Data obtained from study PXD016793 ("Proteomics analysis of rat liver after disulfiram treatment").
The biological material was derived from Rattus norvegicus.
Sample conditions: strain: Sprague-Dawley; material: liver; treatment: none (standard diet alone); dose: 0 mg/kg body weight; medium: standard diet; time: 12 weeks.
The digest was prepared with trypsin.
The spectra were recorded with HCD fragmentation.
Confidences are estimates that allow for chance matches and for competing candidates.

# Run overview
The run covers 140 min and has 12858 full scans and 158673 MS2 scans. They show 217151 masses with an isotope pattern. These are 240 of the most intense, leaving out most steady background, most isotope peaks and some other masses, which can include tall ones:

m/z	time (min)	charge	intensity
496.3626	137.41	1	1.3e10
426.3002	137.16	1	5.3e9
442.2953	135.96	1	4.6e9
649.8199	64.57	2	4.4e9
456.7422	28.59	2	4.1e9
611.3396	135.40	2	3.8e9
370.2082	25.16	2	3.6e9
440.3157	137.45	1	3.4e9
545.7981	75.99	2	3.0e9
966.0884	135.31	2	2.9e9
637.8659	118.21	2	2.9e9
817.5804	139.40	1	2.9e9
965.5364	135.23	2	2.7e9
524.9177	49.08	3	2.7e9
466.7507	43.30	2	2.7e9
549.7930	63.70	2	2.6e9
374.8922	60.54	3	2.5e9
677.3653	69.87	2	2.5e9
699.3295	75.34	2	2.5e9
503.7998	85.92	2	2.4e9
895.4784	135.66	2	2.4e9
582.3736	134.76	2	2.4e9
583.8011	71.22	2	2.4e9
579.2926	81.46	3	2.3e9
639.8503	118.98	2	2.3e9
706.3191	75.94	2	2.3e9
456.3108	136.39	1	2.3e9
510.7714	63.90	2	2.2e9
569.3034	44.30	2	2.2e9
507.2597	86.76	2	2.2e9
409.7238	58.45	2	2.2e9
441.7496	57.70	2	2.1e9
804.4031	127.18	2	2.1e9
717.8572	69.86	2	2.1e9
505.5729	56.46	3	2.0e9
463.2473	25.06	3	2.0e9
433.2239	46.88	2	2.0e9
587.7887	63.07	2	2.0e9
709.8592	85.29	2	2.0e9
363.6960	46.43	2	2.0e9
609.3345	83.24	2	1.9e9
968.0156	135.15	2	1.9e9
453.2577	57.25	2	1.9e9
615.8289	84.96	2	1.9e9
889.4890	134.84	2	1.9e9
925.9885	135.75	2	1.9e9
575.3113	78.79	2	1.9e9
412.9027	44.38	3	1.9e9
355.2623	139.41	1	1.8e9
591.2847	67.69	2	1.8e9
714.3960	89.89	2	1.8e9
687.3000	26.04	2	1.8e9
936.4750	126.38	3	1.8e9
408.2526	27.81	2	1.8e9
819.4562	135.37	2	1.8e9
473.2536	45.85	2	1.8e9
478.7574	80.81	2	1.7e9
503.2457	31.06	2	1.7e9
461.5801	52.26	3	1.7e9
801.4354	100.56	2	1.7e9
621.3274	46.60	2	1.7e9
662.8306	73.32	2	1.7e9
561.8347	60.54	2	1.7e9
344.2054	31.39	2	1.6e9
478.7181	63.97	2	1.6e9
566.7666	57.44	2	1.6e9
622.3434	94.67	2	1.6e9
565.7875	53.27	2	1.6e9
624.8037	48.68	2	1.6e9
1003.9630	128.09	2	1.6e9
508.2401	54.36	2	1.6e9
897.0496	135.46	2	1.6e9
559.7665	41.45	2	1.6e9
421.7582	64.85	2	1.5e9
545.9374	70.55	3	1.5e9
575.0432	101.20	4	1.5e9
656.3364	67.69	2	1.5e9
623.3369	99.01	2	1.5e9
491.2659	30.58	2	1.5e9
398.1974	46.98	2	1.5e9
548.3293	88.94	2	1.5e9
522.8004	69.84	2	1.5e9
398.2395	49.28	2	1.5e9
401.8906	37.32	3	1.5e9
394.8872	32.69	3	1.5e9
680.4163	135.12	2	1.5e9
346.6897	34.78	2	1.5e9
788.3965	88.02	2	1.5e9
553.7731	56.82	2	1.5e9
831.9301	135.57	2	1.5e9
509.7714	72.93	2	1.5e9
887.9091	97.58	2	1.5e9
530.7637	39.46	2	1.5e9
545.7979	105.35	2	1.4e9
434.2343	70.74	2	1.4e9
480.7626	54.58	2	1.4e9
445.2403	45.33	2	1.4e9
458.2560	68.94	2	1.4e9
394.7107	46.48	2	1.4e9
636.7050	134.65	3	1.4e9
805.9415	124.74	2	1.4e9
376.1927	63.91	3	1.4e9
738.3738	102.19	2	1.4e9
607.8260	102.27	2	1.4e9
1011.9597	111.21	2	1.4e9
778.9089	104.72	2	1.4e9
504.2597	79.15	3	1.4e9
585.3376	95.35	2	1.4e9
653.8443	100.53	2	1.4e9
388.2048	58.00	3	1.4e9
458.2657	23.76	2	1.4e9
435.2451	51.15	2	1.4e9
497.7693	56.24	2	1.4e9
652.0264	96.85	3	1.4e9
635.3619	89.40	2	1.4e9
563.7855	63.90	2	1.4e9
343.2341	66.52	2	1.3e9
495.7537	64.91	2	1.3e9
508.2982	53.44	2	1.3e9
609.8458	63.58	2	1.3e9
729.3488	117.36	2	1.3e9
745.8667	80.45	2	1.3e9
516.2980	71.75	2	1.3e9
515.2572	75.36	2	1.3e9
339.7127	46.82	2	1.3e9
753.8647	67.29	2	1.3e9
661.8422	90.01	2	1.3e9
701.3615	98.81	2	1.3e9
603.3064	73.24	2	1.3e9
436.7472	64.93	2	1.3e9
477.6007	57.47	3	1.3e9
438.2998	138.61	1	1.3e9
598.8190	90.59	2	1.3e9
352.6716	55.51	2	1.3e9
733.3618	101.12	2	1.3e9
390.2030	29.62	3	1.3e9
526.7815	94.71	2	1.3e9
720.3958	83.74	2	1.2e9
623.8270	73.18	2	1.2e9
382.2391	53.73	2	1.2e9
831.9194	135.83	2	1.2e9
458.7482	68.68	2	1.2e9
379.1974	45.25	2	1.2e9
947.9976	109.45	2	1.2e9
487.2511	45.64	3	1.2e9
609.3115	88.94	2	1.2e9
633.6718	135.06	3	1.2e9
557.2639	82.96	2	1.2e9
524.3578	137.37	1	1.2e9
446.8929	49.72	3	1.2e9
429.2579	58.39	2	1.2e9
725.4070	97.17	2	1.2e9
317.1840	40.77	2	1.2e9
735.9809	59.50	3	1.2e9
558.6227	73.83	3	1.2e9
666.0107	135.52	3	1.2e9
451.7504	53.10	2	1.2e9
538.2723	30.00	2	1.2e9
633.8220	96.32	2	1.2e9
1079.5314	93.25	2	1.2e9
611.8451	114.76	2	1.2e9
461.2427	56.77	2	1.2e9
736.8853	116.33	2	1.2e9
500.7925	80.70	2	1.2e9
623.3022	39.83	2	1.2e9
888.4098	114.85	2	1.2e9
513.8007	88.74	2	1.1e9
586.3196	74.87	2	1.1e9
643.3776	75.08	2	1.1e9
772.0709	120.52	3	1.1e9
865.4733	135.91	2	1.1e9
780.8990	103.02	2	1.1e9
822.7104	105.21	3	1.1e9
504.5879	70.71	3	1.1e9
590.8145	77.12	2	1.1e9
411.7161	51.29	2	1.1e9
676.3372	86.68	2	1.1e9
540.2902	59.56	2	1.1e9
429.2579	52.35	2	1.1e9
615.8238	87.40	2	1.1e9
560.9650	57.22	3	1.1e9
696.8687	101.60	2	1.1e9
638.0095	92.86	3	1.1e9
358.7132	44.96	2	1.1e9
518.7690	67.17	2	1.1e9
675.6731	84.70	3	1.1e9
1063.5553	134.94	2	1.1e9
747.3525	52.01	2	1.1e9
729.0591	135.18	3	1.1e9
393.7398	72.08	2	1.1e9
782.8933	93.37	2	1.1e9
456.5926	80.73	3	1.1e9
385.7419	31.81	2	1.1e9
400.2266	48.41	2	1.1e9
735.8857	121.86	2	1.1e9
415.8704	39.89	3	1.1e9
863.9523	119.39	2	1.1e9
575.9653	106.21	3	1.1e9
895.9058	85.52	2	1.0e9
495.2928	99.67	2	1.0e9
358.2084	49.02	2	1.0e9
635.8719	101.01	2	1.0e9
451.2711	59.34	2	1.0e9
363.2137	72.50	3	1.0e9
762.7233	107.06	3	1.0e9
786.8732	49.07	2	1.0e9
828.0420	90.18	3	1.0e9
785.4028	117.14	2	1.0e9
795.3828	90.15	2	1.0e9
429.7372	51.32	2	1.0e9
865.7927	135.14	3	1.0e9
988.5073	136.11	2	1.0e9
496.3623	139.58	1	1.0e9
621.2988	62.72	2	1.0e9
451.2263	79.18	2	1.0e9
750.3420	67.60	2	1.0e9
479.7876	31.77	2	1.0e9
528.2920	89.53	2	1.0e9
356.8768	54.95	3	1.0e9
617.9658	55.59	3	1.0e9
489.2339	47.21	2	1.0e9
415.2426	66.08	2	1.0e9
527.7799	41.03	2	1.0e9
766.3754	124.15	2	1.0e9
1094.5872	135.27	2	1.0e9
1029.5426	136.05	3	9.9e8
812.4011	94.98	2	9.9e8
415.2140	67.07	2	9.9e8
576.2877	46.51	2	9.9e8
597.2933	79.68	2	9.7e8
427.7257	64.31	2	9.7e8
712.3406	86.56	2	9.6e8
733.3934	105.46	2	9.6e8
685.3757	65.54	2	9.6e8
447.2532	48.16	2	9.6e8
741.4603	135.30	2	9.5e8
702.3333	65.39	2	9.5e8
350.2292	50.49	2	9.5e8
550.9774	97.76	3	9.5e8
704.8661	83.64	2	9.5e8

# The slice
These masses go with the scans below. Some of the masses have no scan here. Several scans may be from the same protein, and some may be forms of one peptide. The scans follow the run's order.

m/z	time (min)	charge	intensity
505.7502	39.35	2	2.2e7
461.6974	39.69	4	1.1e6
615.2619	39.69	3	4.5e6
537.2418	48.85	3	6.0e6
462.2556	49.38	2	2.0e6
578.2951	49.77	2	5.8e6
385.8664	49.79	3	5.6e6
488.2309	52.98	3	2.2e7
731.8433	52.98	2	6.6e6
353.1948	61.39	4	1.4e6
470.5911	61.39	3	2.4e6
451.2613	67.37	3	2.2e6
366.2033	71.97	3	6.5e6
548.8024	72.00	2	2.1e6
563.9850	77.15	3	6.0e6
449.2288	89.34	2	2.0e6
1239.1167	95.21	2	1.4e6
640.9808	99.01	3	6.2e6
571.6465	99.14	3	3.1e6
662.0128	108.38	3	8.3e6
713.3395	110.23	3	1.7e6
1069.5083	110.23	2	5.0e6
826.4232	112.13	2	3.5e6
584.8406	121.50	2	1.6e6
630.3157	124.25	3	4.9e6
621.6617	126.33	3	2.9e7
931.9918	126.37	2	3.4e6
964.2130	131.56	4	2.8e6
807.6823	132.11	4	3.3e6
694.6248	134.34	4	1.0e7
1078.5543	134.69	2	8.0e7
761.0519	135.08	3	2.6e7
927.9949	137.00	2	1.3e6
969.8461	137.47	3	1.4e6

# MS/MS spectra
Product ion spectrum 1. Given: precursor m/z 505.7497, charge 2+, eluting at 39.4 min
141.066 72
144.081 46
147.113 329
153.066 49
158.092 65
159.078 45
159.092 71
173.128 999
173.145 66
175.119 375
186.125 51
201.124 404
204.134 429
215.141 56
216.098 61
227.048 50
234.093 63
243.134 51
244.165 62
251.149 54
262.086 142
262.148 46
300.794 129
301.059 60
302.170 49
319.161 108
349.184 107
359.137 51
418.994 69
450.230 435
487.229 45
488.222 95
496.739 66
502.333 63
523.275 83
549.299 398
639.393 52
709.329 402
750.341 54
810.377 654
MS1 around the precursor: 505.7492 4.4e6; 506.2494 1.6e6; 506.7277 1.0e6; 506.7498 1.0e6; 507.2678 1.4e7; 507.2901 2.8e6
Plausible peptides:
* SLTC(cam)VTSSR | firm, 99%
From: Glycine cleavage system P protein (Gldc, D4A5Q9)
Explained peaks: y1 at 175.119 | y2 at 262.148 | y3 at 349.184 | y4 at 450.230 | y5 at 549.299 | y6 at 709.329 | y7 at 810.377 | b2 at 201.124 | b3 at 302.170 | y1-NH3 at 158.092 | a2 at 173.128 | int. LT at 215.141 | int. TC(cam)-CO at 234.093 | int. TC(cam) at 262.086

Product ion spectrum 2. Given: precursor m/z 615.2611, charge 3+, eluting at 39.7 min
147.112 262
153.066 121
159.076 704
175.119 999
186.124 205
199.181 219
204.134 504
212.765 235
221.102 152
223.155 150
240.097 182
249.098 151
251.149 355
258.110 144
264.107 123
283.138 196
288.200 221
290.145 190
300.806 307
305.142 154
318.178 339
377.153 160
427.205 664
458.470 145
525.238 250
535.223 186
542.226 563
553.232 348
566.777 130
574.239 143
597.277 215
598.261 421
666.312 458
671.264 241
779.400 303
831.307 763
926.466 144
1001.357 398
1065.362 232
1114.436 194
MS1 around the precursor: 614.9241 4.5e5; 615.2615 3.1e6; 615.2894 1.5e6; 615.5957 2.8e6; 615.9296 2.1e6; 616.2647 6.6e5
Plausible peptides:
* SAEQHLISM(ox)C(cam)EDHDR | firm, 99%
From: Bifunctional UDP-N-acetylglucosamine 2-epimerase/N-acetylmannosamine kinase (Gne, O35826)
Explained peaks: y1 at 175.119 | y2 at 290.145 | y3 at 427.205 | y4 at 542.226 | y5 at 671.264 | y6 at 831.307 | y8 at 1065.362 | b2 at 159.076 | b5 at 553.232 | b6 at 666.312 | b7 at 779.400 | b5-H2O at 535.223 | a5 at 525.238 | int. HL-CO at 223.155 | int. HL at 251.149

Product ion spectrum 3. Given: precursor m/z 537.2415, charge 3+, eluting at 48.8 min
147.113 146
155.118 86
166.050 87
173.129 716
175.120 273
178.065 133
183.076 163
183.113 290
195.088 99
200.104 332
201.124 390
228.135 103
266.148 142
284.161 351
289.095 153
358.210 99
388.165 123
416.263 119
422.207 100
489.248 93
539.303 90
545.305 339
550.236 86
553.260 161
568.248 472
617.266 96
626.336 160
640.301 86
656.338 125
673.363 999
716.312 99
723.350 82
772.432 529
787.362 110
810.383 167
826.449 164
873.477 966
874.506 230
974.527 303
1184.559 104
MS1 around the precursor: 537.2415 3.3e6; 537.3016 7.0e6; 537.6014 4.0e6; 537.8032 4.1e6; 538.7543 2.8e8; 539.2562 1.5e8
Plausible peptides:
* SAHGTNPASAYMAGM(ox)K | fair, 75%
* SAHGTNPASAYM(ox)AGMK | speculative, 10%
The doubt is over which residue is modified.
From: Glycine cleavage system P protein (Gldc, D4A5Q9)
Explained peaks, taking the likeliest candidate: y1 at 147.113 | y4 at 422.207 | y6 at 716.312 | b6 at 568.248 | y4-CH4SO at 358.210 | y5-CH4SO at 489.248 | y7-CH4SO at 723.350 | y8-CH4SO at 810.383 | b6-H2O at 550.236

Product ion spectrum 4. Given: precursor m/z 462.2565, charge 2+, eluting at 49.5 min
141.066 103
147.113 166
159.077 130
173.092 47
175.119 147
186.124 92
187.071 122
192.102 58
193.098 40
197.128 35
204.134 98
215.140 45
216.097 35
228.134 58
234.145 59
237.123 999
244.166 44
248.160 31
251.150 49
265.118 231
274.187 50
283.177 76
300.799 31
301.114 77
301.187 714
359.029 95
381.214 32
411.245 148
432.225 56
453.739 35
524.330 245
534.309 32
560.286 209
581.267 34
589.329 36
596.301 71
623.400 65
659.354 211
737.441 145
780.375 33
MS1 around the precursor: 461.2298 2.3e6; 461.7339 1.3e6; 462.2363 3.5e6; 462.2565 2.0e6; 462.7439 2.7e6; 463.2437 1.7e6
Plausible peptides:
* GENVLHVR | firm, 99%
From: Bifunctional UDP-N-acetylglucosamine 2-epimerase/N-acetylmannosamine kinase (Gne, O35826)
Explained peaks: y1 at 175.119 | y2 at 274.187 | y3 at 411.245 | y4 at 524.330 | y5 at 623.400 | y6 at 737.441 | b2 at 187.071 | b3 at 301.114 | a2 at 159.077 | parent-NH3 2+ at 453.739

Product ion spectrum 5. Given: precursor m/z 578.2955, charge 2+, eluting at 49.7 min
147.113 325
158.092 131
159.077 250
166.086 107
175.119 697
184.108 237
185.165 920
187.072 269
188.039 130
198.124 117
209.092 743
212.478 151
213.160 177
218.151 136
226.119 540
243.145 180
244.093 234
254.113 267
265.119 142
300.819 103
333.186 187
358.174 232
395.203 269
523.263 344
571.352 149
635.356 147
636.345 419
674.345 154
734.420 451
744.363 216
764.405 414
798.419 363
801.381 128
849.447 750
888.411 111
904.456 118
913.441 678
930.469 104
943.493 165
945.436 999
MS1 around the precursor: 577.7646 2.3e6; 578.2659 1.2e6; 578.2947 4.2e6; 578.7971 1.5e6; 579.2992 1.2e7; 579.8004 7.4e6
Plausible peptides:
* NKDYM(ox)SIIR | firm, 99%
From: Bifunctional UDP-N-acetylglucosamine 2-epimerase/N-acetylmannosamine kinase (Gne, O35826)
Explained peaks: y1 at 175.119 | y5 at 635.356 | y6 at 798.419 | y7 at 913.441 | b2 at 243.145 | b3 at 358.174 | y1-NH3 at 158.092 | y6-CH4SO at 734.420 | y7-CH4SO at 849.447 | b2-NH3 at 226.119

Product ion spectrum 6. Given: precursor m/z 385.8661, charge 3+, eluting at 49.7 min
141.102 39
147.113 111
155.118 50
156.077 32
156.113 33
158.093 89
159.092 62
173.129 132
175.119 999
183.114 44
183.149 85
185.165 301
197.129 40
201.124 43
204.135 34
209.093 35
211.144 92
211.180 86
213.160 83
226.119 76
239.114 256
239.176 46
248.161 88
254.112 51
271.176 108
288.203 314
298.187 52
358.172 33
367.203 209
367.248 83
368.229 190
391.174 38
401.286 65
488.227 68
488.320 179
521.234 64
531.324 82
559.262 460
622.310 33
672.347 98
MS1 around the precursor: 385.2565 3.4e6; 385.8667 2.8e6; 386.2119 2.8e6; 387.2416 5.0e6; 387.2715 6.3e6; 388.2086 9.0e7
Plausible peptides:
* NKDYM(ox)SIIR | firm, 99%
From: Bifunctional UDP-N-acetylglucosamine 2-epimerase/N-acetylmannosamine kinase (Gne, O35826)
Explained peaks: y1 at 175.119 | y2 at 288.203 | y3 at 401.286 | y4 at 488.320 | b3 at 358.172 | b4 at 521.234 | y1-NH3 at 158.093 | y2-NH3 at 271.176 | b2-NH3 at 226.119

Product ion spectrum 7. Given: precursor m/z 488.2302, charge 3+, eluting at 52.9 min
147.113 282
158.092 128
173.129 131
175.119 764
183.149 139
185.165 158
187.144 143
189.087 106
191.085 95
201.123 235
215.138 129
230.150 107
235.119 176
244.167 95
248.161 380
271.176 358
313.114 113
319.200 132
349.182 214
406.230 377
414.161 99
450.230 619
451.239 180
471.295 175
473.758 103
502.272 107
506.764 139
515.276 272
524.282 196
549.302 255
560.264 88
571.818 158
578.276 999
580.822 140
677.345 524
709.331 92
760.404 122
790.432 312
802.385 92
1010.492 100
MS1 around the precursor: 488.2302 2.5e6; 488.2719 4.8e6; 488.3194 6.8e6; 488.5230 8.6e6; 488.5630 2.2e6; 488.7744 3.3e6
Compared with scan 1, the neutral mass is about 452.18 Da heavier. Recurring here: scan 1's y1, y3, y4, y5 and y6.
Plausible peptides:
* MSPHSLTC(cam)VTSSR | firm, 99%
From: Glycine cleavage system P protein (Gldc, D4A5Q9)
Explained peaks: y1 at 175.119 | y3 at 349.182 | y4 at 450.230 | y5 at 549.302 | y6 at 709.331 | y9 at 1010.492 | y1-NH3 at 158.092 | a2 at 191.085
Looks chimeric with: KVLEHTTHTLLVGDSATK/4 at m/z 488.27, with y1 at 147.113 | y2 at 248.161 | y3 at 319.200 | y4 at 406.230 | y6 at 578.276 | y7 at 677.345 | y8 at 790.432

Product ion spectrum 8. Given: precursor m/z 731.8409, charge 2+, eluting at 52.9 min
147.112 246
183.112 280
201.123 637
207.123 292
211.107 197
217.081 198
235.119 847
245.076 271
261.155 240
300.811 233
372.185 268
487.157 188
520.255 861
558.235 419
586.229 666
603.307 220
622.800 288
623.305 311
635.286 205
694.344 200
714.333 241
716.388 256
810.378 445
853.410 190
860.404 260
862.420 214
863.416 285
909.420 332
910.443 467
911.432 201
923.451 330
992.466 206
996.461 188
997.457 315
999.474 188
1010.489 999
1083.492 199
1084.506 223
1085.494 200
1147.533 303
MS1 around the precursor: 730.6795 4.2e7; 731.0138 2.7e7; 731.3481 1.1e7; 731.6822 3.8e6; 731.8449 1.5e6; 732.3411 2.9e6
Plausible peptides:
* MSPHSLTC(cam)VTSSR | good, 90%
From: Glycine cleavage system P protein (Gldc, D4A5Q9)
Explained peaks: y7 at 810.378 | y8 at 923.451 | y9 at 1010.489 | y10 at 1147.533 | y11 2+ at 622.800 | y9-H2O at 992.466 | b6-H2O at 635.286 | y11 2+ iso1 at 623.305

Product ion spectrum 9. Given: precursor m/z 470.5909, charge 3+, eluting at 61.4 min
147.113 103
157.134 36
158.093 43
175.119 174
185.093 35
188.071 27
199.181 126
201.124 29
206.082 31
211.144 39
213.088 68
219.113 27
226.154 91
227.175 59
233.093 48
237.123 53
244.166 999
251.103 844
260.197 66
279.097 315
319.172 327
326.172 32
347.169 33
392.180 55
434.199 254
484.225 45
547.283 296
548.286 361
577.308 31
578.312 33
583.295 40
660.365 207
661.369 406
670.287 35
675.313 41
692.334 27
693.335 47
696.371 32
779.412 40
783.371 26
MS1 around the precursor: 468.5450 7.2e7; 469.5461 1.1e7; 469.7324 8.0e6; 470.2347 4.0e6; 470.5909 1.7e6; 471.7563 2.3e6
Plausible peptides:
* LKPDIM(ox)IVHGDR | good, 90%
From: Bifunctional UDP-N-acetylglucosamine 2-epimerase/N-acetylmannosamine kinase (Gne, O35826)
Explained peaks: y1 at 175.119 | y3 at 347.169 | y4 at 484.225 | y5 at 583.295 | y6 at 696.371 | y1-NH3 at 158.093 | y7-CH4SO at 779.412
Looks chimeric with: DYLIDGSR/2 at m/z 469.73, with b2 at 279.097 | y3 at 319.172 | b3 at 392.180 | y4 at 434.199 | y5 at 547.283 | y6 at 660.365

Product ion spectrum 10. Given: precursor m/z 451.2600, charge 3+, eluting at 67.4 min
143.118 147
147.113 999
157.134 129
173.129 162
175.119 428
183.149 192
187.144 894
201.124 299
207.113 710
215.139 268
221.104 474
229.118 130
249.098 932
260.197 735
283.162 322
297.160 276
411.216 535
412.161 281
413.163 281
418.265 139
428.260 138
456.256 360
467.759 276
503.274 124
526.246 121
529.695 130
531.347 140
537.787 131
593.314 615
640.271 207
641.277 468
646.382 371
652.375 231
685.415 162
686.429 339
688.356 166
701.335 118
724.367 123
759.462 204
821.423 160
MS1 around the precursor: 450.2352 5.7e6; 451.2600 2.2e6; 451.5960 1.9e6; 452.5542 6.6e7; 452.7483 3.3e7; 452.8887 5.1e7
Plausible peptides:
* VRAEHLDLASLK | firm, 99%
From: Retinol dehydrogenase 13 (ENSRNOG00000062480, A0A8I6AG15)
Explained peaks: y1 at 147.113 | y2 at 260.197 | y4 at 418.265 | y5 at 531.347 | y6 at 646.382 | y7 at 759.462 | b4 at 456.256 | b5 at 593.314 | b5 2+ at 297.160 | b7 at 821.423 | b7 2+ at 411.216 | b8 2+ at 467.759 | b9 2+ at 503.274 | y4-NH3 2+ at 201.124 | b10-H2O 2+ at 537.787 | a4 at 428.260 | int. LD at 229.118

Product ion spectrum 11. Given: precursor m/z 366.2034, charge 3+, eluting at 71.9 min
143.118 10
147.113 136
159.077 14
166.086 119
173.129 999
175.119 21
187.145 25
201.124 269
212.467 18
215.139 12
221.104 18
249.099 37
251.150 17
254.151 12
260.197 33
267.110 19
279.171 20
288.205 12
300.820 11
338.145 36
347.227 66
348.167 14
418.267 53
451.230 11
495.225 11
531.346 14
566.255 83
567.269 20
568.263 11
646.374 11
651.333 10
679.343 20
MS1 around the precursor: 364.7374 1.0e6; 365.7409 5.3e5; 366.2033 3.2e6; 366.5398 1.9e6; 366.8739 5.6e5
Relative to scan 10, the neutral mass is about 255.17 Da lighter. Shared peaks include that scan's y1, y2, y4, y5 and y6. Shifted by that mass: that scan's b5 to 338.145 (b3 here), b7 to 566.255 (b5 here).
Plausible peptides:
* AEHLDLASLK | firm, 99%
From: Retinol dehydrogenase 13 (ENSRNOG00000062480, A0A8I6AG15)
Explained peaks: y1 at 147.113 | y2 at 260.197 | y3 at 347.227 | y4 at 418.267 | y5 at 531.346 | y6 at 646.374 | b3 at 338.145 | b4 at 451.230 | b5 at 566.255 | b6 at 679.343 | y4-NH3 2+ at 201.124

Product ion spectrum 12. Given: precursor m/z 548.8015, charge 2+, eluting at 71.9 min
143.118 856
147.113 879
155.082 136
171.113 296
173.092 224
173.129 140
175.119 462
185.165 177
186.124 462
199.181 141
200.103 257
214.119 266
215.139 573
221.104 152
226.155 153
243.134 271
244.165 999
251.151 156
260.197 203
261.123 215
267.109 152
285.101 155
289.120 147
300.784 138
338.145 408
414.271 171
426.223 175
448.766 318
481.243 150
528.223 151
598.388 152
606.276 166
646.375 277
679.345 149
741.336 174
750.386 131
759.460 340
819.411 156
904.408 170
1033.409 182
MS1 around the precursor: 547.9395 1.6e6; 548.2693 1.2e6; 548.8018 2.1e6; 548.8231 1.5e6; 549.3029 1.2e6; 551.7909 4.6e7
Same neutral mass as scan 11, in a different charge state and at about the same time. The peaks in common include that scan's b3, b6, y1, y2 and y6.
Plausible peptides:
* AEHLDLASLK | firm, 99%
From: Retinol dehydrogenase 13 (ENSRNOG00000062480, A0A8I6AG15)
Explained peaks: y1 at 147.113 | y2 at 260.197 | y6 at 646.375 | y7 at 759.460 | y8 2+ at 448.766 | b3 at 338.145 | b6 at 679.345 | b7 at 750.386 | a2 at 173.092

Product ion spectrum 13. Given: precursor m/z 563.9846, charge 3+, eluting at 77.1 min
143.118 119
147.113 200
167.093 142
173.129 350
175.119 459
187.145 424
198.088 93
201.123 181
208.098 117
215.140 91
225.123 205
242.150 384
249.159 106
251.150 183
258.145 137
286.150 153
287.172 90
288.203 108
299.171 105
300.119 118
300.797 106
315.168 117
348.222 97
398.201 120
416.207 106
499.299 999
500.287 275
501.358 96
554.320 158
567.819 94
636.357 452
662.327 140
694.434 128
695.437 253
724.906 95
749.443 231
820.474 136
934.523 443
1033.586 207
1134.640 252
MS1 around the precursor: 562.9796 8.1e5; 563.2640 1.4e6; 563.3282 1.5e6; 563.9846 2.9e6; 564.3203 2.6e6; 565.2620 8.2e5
Plausible peptides:
* LQGTGVTVNALHPGVAR | firm, 99%
From: Retinol dehydrogenase 13 (ENSRNOG00000062480, A0A8I6AG15)
Explained peaks: y1 at 175.119 | y5 at 499.299 | y6 at 636.357 | y7 at 749.443 | y8 at 820.474 | y9 at 934.523 | y10 at 1033.586 | y11 at 1134.640 | y11 2+ at 567.819 | y15 2+ at 724.906 | b2 at 242.150 | b3 at 299.171 | b2-NH3 at 225.123 | int. VT-CO at 173.129 | int. VT at 201.123 | int. LH at 251.150 | int. TGV at 258.145 | int. TVN at 315.168

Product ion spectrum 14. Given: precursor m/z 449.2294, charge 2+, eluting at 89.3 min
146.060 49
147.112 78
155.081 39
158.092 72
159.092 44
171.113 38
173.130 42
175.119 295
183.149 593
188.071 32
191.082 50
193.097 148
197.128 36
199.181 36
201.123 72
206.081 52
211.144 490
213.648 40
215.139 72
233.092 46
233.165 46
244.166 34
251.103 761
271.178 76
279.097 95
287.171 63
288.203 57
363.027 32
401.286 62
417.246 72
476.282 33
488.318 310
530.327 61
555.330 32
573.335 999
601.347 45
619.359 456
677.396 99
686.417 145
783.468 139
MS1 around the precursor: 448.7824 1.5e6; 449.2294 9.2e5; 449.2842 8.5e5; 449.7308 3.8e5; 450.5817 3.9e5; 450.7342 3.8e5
Compared with scan 6, this peptide measures about 258.13 Da lighter. The peaks in common include that scan's y1, y2, y3 and y4.
Plausible peptides:
* DYMSIIR | firm, 99%
From: Bifunctional UDP-N-acetylglucosamine 2-epimerase/N-acetylmannosamine kinase (Gne, O35826)
Explained peaks: y1 at 175.119 | y2 at 288.203 | y3 at 401.286 | y4 at 488.318 | y5 at 619.359 | b2 at 279.097 | y1-NH3 at 158.092 | y2-NH3 at 271.178 | y5-H2O at 601.347 | a2 at 251.103

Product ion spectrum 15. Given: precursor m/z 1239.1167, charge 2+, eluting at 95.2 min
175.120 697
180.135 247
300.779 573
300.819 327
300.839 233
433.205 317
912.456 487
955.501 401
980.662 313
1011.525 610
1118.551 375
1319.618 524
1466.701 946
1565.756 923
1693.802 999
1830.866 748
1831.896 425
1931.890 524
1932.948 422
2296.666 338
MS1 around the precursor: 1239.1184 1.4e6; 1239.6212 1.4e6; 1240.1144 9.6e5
Plausible peptides:
* TSPFLTHQVFNSYHSETNLVR | good, 90%
From: Glycine cleavage system P protein (Gldc, D4A5Q9)
Explained peaks: y1 at 175.120 | y8 at 955.501 | y9 at 1118.551 | y11 at 1319.618 | y12 at 1466.701 | y13 at 1565.756 | y14 at 1693.802 | y15 at 1830.866 | y16 at 1931.890 | b4 at 433.205 | b8 at 912.456 | b9 at 1011.525

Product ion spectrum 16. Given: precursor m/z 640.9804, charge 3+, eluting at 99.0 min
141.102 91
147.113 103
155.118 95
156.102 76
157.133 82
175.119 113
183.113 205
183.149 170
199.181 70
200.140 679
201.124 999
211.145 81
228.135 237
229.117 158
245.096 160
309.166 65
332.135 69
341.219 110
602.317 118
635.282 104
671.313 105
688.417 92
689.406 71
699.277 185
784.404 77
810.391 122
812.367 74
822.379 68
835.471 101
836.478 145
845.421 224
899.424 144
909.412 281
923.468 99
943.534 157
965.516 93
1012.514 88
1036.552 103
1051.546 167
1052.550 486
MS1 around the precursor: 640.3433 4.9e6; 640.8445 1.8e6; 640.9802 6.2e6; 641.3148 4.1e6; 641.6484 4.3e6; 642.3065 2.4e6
Plausible peptides:
* DISLVHSM(ox)IPLGSC(cam)TM(ox)K | good, 90%
From: Glycine cleavage system P protein (Gldc, D4A5Q9)
Explained peaks: y1 at 147.113 | y6 at 699.277 | y7 at 812.367 | y8 at 909.412 | b2 at 229.117 | b8 at 899.424 | b9 at 1012.514 | y6-CH4SO at 635.282 | y8-CH4SO at 845.421 | a2 at 201.124

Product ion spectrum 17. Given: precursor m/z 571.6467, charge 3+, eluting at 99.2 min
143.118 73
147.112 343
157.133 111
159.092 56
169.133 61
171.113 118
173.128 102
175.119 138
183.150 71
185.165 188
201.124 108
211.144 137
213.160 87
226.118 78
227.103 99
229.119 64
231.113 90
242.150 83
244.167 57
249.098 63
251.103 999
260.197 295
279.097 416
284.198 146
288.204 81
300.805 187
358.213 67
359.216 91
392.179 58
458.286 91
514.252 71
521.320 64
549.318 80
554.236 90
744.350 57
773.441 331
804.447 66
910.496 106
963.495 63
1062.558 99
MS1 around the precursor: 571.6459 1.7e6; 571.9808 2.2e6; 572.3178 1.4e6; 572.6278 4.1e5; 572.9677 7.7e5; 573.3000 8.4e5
Plausible peptides:
* DYIVALQHPVTTDIK | good, 90%
From: Bifunctional UDP-N-acetylglucosamine 2-epimerase/N-acetylmannosamine kinase (Gne, O35826)
Explained peaks: y1 at 147.112 | y2 at 260.197 | y7 at 773.441 | y8 at 910.496 | b2 at 279.097 | b3 at 392.179 | a2 at 251.103 | int. VA-CO at 143.118 | int. VA at 171.113 | int. VT-CO at 173.128 | int. IV-CO at 185.165 | int. VT at 201.124 | int. IV at 213.160 | int. DI at 229.119 | int. LQ at 242.150 | int. IVA at 284.198 | int. PVTTD at 514.252

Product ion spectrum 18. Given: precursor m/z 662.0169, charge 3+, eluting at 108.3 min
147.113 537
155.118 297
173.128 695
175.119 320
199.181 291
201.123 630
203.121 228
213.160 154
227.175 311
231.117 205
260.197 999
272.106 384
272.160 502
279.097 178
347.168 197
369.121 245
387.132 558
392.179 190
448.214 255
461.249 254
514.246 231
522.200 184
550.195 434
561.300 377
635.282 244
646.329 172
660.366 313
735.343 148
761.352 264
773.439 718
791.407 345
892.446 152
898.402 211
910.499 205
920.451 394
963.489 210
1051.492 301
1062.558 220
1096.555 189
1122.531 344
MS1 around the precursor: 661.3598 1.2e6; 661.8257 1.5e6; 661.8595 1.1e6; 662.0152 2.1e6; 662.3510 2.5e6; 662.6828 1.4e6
Plausible peptides:
* C(pyrocam)KDYIVALQHPVTTDIK | tentative, 40%
* none of these | tentative, 60%
From: Bifunctional UDP-N-acetylglucosamine 2-epimerase/N-acetylmannosamine kinase (Gne, O35826), if the peptide is right
Explained peaks: y1 at 147.113 | y2 at 260.197 | y7 at 773.439 | y8 at 910.499 | b2 at 272.106 | b3 at 387.132 | b4 at 550.195 | b3-H2O at 369.121 | a4 at 522.200 | int. DYI at 392.179

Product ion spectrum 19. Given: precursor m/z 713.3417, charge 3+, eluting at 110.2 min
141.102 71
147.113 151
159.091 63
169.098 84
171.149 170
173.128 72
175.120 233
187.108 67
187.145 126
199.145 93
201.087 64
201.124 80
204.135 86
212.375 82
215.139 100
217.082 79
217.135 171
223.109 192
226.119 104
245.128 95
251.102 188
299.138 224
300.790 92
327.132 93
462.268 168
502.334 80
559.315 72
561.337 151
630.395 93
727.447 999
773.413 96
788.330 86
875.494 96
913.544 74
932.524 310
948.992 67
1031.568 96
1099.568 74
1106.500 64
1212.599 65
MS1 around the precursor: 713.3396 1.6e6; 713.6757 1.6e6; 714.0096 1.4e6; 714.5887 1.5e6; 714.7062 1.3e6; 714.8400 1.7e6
Plausible peptides:
* SYIGM(ox)GYYNC(cam)SVPQTILR | good, 90%
From: Glycine cleavage system P protein (Gldc, D4A5Q9)
Explained peaks: y1 at 175.120 | y4 at 502.334 | y5 at 630.395 | y6 at 727.447 | y8 at 913.544 | b2 at 251.102 | b7 at 788.330 | a2 at 223.109

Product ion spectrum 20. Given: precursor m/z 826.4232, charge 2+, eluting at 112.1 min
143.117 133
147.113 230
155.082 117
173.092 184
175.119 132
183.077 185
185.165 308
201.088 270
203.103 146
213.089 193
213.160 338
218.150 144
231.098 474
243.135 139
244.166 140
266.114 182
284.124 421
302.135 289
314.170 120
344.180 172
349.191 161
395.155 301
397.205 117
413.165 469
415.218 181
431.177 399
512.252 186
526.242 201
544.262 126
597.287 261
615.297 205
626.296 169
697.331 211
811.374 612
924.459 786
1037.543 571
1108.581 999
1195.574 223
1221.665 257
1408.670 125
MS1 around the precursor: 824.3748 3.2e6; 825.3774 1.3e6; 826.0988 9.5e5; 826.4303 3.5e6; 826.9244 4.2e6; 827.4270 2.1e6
Plausible peptides:
* EATEIAILNANYMAK | firm, 99%
From: Glycine cleavage system P protein (Gldc, D4A5Q9)
Explained peaks: y1 at 147.113 | y2 at 218.150 | y3 at 349.191 | y4 at 512.252 | y5 at 626.296 | y6 at 697.331 | y7 at 811.374 | y8 at 924.459 | y9 at 1037.543 | y10 at 1108.581 | y11 at 1221.665 | b2 at 201.088 | b3 at 302.135 | b4 at 431.177 | b5 at 544.262 | b6 at 615.297 | b2-H2O at 183.077 | b3-H2O at 284.124 | b4-H2O at 413.165 | b6-H2O at 597.287 | a2 at 173.092 | int. TE-CO at 203.103 | int. TE-H2O at 213.089 | int. TE at 231.098 | int. EI at 243.135 | int. EIA at 314.170 | int. TEI at 344.180 | int. ATEI at 415.218

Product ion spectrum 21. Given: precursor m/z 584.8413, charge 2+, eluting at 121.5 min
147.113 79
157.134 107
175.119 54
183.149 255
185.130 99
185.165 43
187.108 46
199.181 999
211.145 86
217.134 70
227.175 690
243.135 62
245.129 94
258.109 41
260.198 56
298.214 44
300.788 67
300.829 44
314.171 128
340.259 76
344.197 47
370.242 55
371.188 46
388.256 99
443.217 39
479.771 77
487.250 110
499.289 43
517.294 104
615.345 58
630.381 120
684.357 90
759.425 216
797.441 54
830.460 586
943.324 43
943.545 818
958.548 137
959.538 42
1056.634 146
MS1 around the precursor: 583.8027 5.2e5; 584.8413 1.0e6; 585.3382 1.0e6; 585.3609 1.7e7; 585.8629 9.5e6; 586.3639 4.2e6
Plausible peptides:
* PLPFVKPENK | tentative, 60%
* none of these | tentative, 40%
From: Glycine cleavage system P protein (Gldc, D4A5Q9), if the peptide is right
Explained peaks: y1 at 147.113 | y4 at 487.250 | y5 at 615.345 | y8 at 958.548 | y8 2+ at 479.771 | b2 at 211.145 | a2 at 183.149

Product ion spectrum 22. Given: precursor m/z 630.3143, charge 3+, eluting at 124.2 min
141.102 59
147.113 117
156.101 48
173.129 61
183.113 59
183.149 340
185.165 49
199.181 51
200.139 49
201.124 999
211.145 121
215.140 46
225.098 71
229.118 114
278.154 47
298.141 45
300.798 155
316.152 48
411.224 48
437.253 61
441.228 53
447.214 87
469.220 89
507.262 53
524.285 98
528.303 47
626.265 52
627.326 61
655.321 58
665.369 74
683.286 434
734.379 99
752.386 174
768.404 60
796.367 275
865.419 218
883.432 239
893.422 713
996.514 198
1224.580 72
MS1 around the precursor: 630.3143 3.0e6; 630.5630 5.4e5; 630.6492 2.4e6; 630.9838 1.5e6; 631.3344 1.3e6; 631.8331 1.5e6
Plausible peptides:
* DISLVHSMIPLGSC(cam)TMK | firm, 99%
From: Glycine cleavage system P protein (Gldc, D4A5Q9)
Explained peaks: y1 at 147.113 | y2 at 278.154 | y5 at 626.265 | y6 at 683.286 | y7 at 796.367 | y8 at 893.422 | y8 2+ at 447.214 | y11 at 1224.580 | b2 at 229.118 | b3 at 316.152 | b5 at 528.303 | b6 at 665.369 | b7 at 752.386 | b8 at 883.432 | b9 at 996.514 | b3-H2O at 298.141 | b4-H2O at 411.224 | b7-H2O at 734.379 | b8-H2O at 865.419 | a2 at 201.124 | int. IP-CO at 183.149 | int. IP at 211.145 | int. HS at 225.098 | int. SLVH at 437.253 | int. HSMI at 469.220

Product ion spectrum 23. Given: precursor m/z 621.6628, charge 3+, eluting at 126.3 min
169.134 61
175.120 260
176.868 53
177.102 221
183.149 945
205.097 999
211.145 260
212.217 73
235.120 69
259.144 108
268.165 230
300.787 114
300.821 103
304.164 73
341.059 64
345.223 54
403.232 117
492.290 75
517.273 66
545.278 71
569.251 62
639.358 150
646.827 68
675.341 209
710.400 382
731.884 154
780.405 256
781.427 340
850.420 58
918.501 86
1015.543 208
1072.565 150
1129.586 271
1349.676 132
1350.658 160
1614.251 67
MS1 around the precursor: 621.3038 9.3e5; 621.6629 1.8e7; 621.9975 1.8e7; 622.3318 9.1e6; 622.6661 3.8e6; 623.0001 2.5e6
Plausible peptides:
* FGVPLGYGGPHAAFFAVR | firm, 99%
From: Glycine cleavage system P protein (Gldc, D4A5Q9)
Explained peaks: y1 at 175.120 | y3 at 345.223 | y4 at 492.290 | y5 at 639.358 | y6 at 710.400 | y7 at 781.427 | y8 at 918.501 | y9 at 1015.543 | y10 at 1072.565 | y11 at 1129.586 | y12 2+ at 646.827 | y13 at 1349.676 | y13 2+ at 675.341 | y14 2+ at 731.884 | y15 2+ at 780.405 | b2 at 205.097 | b3 at 304.164 | a2 at 177.102 | int. PL-CO at 183.149 | int. PL at 211.145 | int. PH at 235.120 | int. PLG at 268.165

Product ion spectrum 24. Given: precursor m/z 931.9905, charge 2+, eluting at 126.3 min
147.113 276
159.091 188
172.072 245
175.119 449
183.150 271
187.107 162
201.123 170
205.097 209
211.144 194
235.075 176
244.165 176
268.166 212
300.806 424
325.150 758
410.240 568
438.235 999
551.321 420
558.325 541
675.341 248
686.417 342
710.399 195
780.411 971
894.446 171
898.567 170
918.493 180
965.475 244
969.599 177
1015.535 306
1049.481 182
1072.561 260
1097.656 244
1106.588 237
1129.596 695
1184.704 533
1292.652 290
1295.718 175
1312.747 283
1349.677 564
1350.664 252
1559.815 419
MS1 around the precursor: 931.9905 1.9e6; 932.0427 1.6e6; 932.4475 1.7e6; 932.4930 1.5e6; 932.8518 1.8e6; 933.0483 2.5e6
The same neutral mass as scan 23, at another charge and at about the same time. Shared peaks include that scan's y6, y8, y9, y10, y11, y13, y13 2+ and y15 2+.
Plausible peptides:
* FGVPLGYGGPHAAFFAVR | firm, 99%
From: Glycine cleavage system P protein (Gldc, D4A5Q9)
Explained peaks: y1 at 175.119 | y6 at 710.399 | y8 at 918.493 | y9 at 1015.535 | y10 at 1072.561 | y11 at 1129.596 | y12 at 1292.652 | y13 at 1349.677 | y13 2+ at 675.341 | y15 at 1559.815 | y15 2+ at 780.411 | b2 at 205.097 | int. PLG at 268.166

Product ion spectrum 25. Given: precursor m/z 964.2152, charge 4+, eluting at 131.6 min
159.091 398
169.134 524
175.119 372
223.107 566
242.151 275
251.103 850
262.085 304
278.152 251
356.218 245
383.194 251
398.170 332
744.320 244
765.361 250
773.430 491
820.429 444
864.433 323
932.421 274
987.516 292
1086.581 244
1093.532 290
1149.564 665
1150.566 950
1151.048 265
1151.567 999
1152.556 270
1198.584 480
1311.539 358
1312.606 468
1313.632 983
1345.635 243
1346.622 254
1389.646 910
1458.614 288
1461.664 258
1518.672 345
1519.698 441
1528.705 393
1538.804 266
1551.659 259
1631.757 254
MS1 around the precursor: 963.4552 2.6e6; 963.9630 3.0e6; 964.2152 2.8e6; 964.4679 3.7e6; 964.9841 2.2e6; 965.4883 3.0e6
Plausible peptides:
* LQDYGFHAPTM(ox)SWPVAGTLMIEPTESEDKAELDR with an M+3 precursor | tentative, 40%
* LQDYGFHAPTMSWPVAGTLM(ox)IEPTESEDKAELDR with an M+3 precursor | speculative, 10%
* LQDYGFHAPTMSW(ox)PVAGTLMIEPTESEDKAELDR with an M+3 precursor | speculative, 5%
* none of these | tentative, 45%
The doubt is over which residue is modified.
From: Glycine cleavage system P protein (Gldc, D4A5Q9), if the peptide is right
Explained peaks, taking the likeliest candidate: y1 at 175.119 | y12 at 1389.646 | y13 at 1518.672 | y14 at 1631.757 | y21 2+ at 1151.048 | b2 at 242.151 | b8 at 932.421 | y20-H2O 2+ at 1093.532 | immonium W at 159.091

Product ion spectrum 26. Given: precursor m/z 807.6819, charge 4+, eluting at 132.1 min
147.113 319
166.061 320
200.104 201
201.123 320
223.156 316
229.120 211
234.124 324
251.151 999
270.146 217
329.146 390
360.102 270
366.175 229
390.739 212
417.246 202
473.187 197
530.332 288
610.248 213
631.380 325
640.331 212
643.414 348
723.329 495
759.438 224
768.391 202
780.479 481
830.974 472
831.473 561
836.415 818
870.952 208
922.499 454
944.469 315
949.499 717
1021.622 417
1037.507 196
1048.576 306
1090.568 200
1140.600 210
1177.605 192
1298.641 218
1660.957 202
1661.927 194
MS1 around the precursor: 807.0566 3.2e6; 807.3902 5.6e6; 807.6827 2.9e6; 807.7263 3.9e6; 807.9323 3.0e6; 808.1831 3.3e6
Plausible peptides:
* LHDEDLLLVEGM(ox)SVPKDEAVGALHLIQAAK | firm, 99%
From: Bifunctional UDP-N-acetylglucosamine 2-epimerase/N-acetylmannosamine kinase (Gne, O35826)
Explained peaks: y1 at 147.113 | y4 at 417.246 | y5 at 530.332 | y6 at 643.414 | y7 at 780.479 | y7 2+ at 390.739 | y10 at 1021.622 | y16 at 1660.957 | y16 2+ at 830.974 | y21 2+ at 1090.568 | b2 at 251.151 | b3 at 366.175 | b5 at 610.248 | b6 at 723.329 | b7 at 836.415 | b8 at 949.499 | b9 at 1048.576 | b10 at 1177.605 | y2-NH3 at 201.123 | a2 at 223.156 | int. QA at 200.104 | int. DL at 229.120 | int. DED at 360.102 | int. DEDL at 473.187 | int. PKDEAV at 640.331 | y16 2+ iso1 at 831.473

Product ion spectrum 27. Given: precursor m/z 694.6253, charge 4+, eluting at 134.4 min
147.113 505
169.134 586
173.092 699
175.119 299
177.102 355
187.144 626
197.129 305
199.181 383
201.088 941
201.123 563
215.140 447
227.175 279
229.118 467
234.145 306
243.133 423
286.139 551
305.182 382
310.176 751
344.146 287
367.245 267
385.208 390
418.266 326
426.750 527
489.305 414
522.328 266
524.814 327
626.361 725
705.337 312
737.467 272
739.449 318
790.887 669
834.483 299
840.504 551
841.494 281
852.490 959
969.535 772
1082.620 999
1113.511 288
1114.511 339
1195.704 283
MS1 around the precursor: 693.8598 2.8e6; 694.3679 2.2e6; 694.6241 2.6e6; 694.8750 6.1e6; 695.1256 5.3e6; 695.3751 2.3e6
Plausible peptides:
* RPLKLEDPVC(cam)ENEILETLHAIASK | firm, 99%
From: Glycine cleavage system P protein (Gldc, D4A5Q9)
Explained peaks: y1 at 147.113 | y2 at 234.145 | y3 at 305.182 | y4 at 418.266 | y5 at 489.305 | y6 at 626.361 | y7 at 739.449 | y9 at 969.535 | y10 at 1082.620 | y11 at 1195.704 | b3 at 367.245 | b6 at 737.467 | b7 at 852.490 | b7 2+ at 426.750 | b9 2+ at 524.814 | b13 2+ at 790.887 | y4-NH3 2+ at 201.123 | b3-H2O 2+ at 175.119 | b7-H2O at 834.483 | int. PV-CO at 169.134 | int. TL-CO at 187.144 | int. PV at 197.129 | int. IL-CO at 199.181 | int. TL at 215.140 | int. IL at 227.175 | int. LE at 243.133

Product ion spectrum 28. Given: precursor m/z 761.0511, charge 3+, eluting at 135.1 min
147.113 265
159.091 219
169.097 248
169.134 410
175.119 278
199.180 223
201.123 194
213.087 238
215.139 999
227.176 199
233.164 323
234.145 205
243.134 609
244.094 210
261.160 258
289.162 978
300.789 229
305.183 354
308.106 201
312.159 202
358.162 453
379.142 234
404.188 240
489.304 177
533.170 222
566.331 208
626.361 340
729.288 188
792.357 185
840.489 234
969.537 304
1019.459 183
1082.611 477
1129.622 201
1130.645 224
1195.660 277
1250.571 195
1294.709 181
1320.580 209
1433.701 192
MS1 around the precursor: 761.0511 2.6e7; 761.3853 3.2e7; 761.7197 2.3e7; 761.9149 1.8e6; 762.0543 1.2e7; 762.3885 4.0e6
Relative to scan 27, the neutral mass is about 494.34 Da lighter. The peaks in common include scan 27's y1, y2, y3, y5, y6, y9 and y10. Shifted by that mass: that scan's b6 to 243.134 (b2 here).
Plausible peptides:
* LEDPVC(cam)ENEILETLHAIASK | firm, 99%
From: Glycine cleavage system P protein (Gldc, D4A5Q9)
Explained peaks: y1 at 147.113 | y2 at 234.145 | y3 at 305.183 | y5 at 489.304 | y6 at 626.361 | y8 at 840.489 | y9 at 969.537 | y10 at 1082.611 | b2 at 243.134 | b3 at 358.162 | y4-NH3 2+ at 201.123 | a2 at 215.139 | int. C(cam)ENE at 533.170 | int. PVC(cam)ENE at 729.288

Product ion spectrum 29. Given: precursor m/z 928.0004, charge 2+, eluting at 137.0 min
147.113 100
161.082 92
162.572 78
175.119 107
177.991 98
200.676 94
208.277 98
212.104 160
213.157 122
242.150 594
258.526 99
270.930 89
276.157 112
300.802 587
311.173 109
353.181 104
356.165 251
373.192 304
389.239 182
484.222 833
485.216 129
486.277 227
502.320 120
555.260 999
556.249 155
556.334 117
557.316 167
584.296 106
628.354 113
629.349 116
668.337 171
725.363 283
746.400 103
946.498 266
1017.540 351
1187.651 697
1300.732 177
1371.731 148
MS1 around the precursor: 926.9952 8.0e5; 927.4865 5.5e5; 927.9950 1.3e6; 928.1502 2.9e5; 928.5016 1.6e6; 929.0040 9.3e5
Plausible peptides:
* (pyro)-EMLQALGLASIDELIEK | fair, 75%
* none of these | speculative, 25%
From: Glycine cleavage system P protein (Gldc, D4A5Q9), if the peptide is right
Explained peaks: y1 at 147.113 | y2 at 276.157 | y3 at 389.239 | y4 at 502.320 | y6 at 746.400 | y8 at 946.498 | y9 at 1017.540 | y11 at 1187.651 | y12 at 1300.732 | b3 at 356.165 | b4 at 484.222 | b5 at 555.260 | b6 at 668.337 | b7 at 725.363 | y10-NH3 2+ at 557.316 | int. LQ at 242.150 | int. MLQ at 373.192

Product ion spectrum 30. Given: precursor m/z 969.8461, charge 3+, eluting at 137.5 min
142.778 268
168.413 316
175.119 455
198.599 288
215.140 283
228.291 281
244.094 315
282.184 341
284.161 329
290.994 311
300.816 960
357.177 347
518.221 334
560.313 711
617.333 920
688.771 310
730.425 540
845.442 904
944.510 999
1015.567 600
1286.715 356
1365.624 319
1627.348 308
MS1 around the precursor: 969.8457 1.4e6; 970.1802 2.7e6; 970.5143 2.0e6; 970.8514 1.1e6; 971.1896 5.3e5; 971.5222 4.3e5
Plausible peptides:
* ENISQDIDHILETLSALAVDLGGTNLR | good, 90%
From: Bifunctional UDP-N-acetylglucosamine 2-epimerase/N-acetylmannosamine kinase (Gne, O35826)
Explained peaks: y1 at 175.119 | y5 at 560.313 | y6 at 617.333 | y7 at 730.425 | y8 at 845.442 | y9 at 944.510 | y10 at 1015.567 | y13 at 1286.715 | b2 at 244.094 | b3 at 357.177 | b9-NH3 2+ at 518.221 | int. TL at 215.140

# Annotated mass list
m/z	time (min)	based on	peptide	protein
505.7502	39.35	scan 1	SLTC(cam)VTSSR	Gldc
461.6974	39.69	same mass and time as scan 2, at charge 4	SAEQHLISM(ox)C(cam)EDHDR	Gne
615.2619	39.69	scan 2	SAEQHLISM(ox)C(cam)EDHDR	Gne
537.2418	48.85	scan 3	SAHGTNPASAYMAGM(ox)K (site uncertain)	Gldc
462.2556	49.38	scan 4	GENVLHVR	Gne
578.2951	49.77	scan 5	NKDYM(ox)SIIR	Gne
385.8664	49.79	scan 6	NKDYM(ox)SIIR	Gne
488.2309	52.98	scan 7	MSPHSLTC(cam)VTSSR	Gldc
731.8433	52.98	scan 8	MSPHSLTC(cam)VTSSR	Gldc
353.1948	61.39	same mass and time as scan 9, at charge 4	LKPDIM(ox)IVHGDR	Gne
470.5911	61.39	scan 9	LKPDIM(ox)IVHGDR	Gne
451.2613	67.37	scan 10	VRAEHLDLASLK	Retinol dehydrogenase 13 (A0A8I6AG15)
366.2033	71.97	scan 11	AEHLDLASLK	Retinol dehydrogenase 13 (A0A8I6AG15)
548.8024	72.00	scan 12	AEHLDLASLK	Retinol dehydrogenase 13 (A0A8I6AG15)
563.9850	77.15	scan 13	LQGTGVTVNALHPGVAR	Retinol dehydrogenase 13 (A0A8I6AG15)
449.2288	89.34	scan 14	DYMSIIR	Gne
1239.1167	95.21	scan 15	TSPFLTHQVFNSYHSETNLVR	Gldc
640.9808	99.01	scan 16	DISLVHSM(ox)IPLGSC(cam)TM(ox)K	Gldc
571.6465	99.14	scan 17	DYIVALQHPVTTDIK	Gne
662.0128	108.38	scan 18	C(pyrocam)KDYIVALQHPVTTDIK (only a guess)	Gne, if the peptide is right
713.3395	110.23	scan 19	SYIGM(ox)GYYNC(cam)SVPQTILR	Gldc
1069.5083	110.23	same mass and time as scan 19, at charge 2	SYIGM(ox)GYYNC(cam)SVPQTILR	Gldc
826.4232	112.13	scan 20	EATEIAILNANYMAK	Gldc
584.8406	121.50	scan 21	PLPFVKPENK (uncertain)	Gldc, if the peptide is right
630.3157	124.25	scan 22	DISLVHSMIPLGSC(cam)TMK	Gldc
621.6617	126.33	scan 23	FGVPLGYGGPHAAFFAVR	Gldc
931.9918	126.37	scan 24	FGVPLGYGGPHAAFFAVR	Gldc
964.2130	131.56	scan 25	LQDYGFHAPTM(ox)SWPVAGTLMIEPTESEDKAELDR with an M+3 precursor (only a guess)	Gldc, if the peptide is right
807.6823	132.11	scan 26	LHDEDLLLVEGM(ox)SVPKDEAVGALHLIQAAK	Gne
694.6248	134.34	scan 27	RPLKLEDPVC(cam)ENEILETLHAIASK	Gldc
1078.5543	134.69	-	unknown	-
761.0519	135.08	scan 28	LEDPVC(cam)ENEILETLHAIASK	Gldc
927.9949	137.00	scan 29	(pyro)-EMLQALGLASIDELIEK (uncertain)	Gldc, if the peptide is right
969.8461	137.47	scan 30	ENISQDIDHILETLSALAVDLGGTNLR	Gne

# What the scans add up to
- Scans 1, 3, 7, 8, 15, 16, 19, 20, 22, 23, 24, 27 and 28: 10 peptides of Glycine cleavage system P protein (Gldc, D4A5Q9). These scans cover residues 107-130, 136-153, 324-341, 520-540, 549-565, 653-668, 747-761 and 866-878 of its 939 residues. Scans 21, 25 and 29 may belong here too.
- Scans 2, 4, 5, 6, 9, 14, 17, 26 and 30: 8 peptides of Bifunctional UDP-N-acetylglucosamine 2-epimerase/N-acetylmannosamine kinase (Gne, O35826). These scans cover residues 102-113, 163-177, 194-202, 213-227, 328-335, 394-420 and 603-632 of its 722 residues. Scan 18 may belong here too.
- Scans 10, 11, 12 and 13: 3 peptides of Retinol dehydrogenase 13 (ENSRNOG00000062480, A0A8I6AG15). These scans cover residues 91-102 and 218-234 of its 484 residues.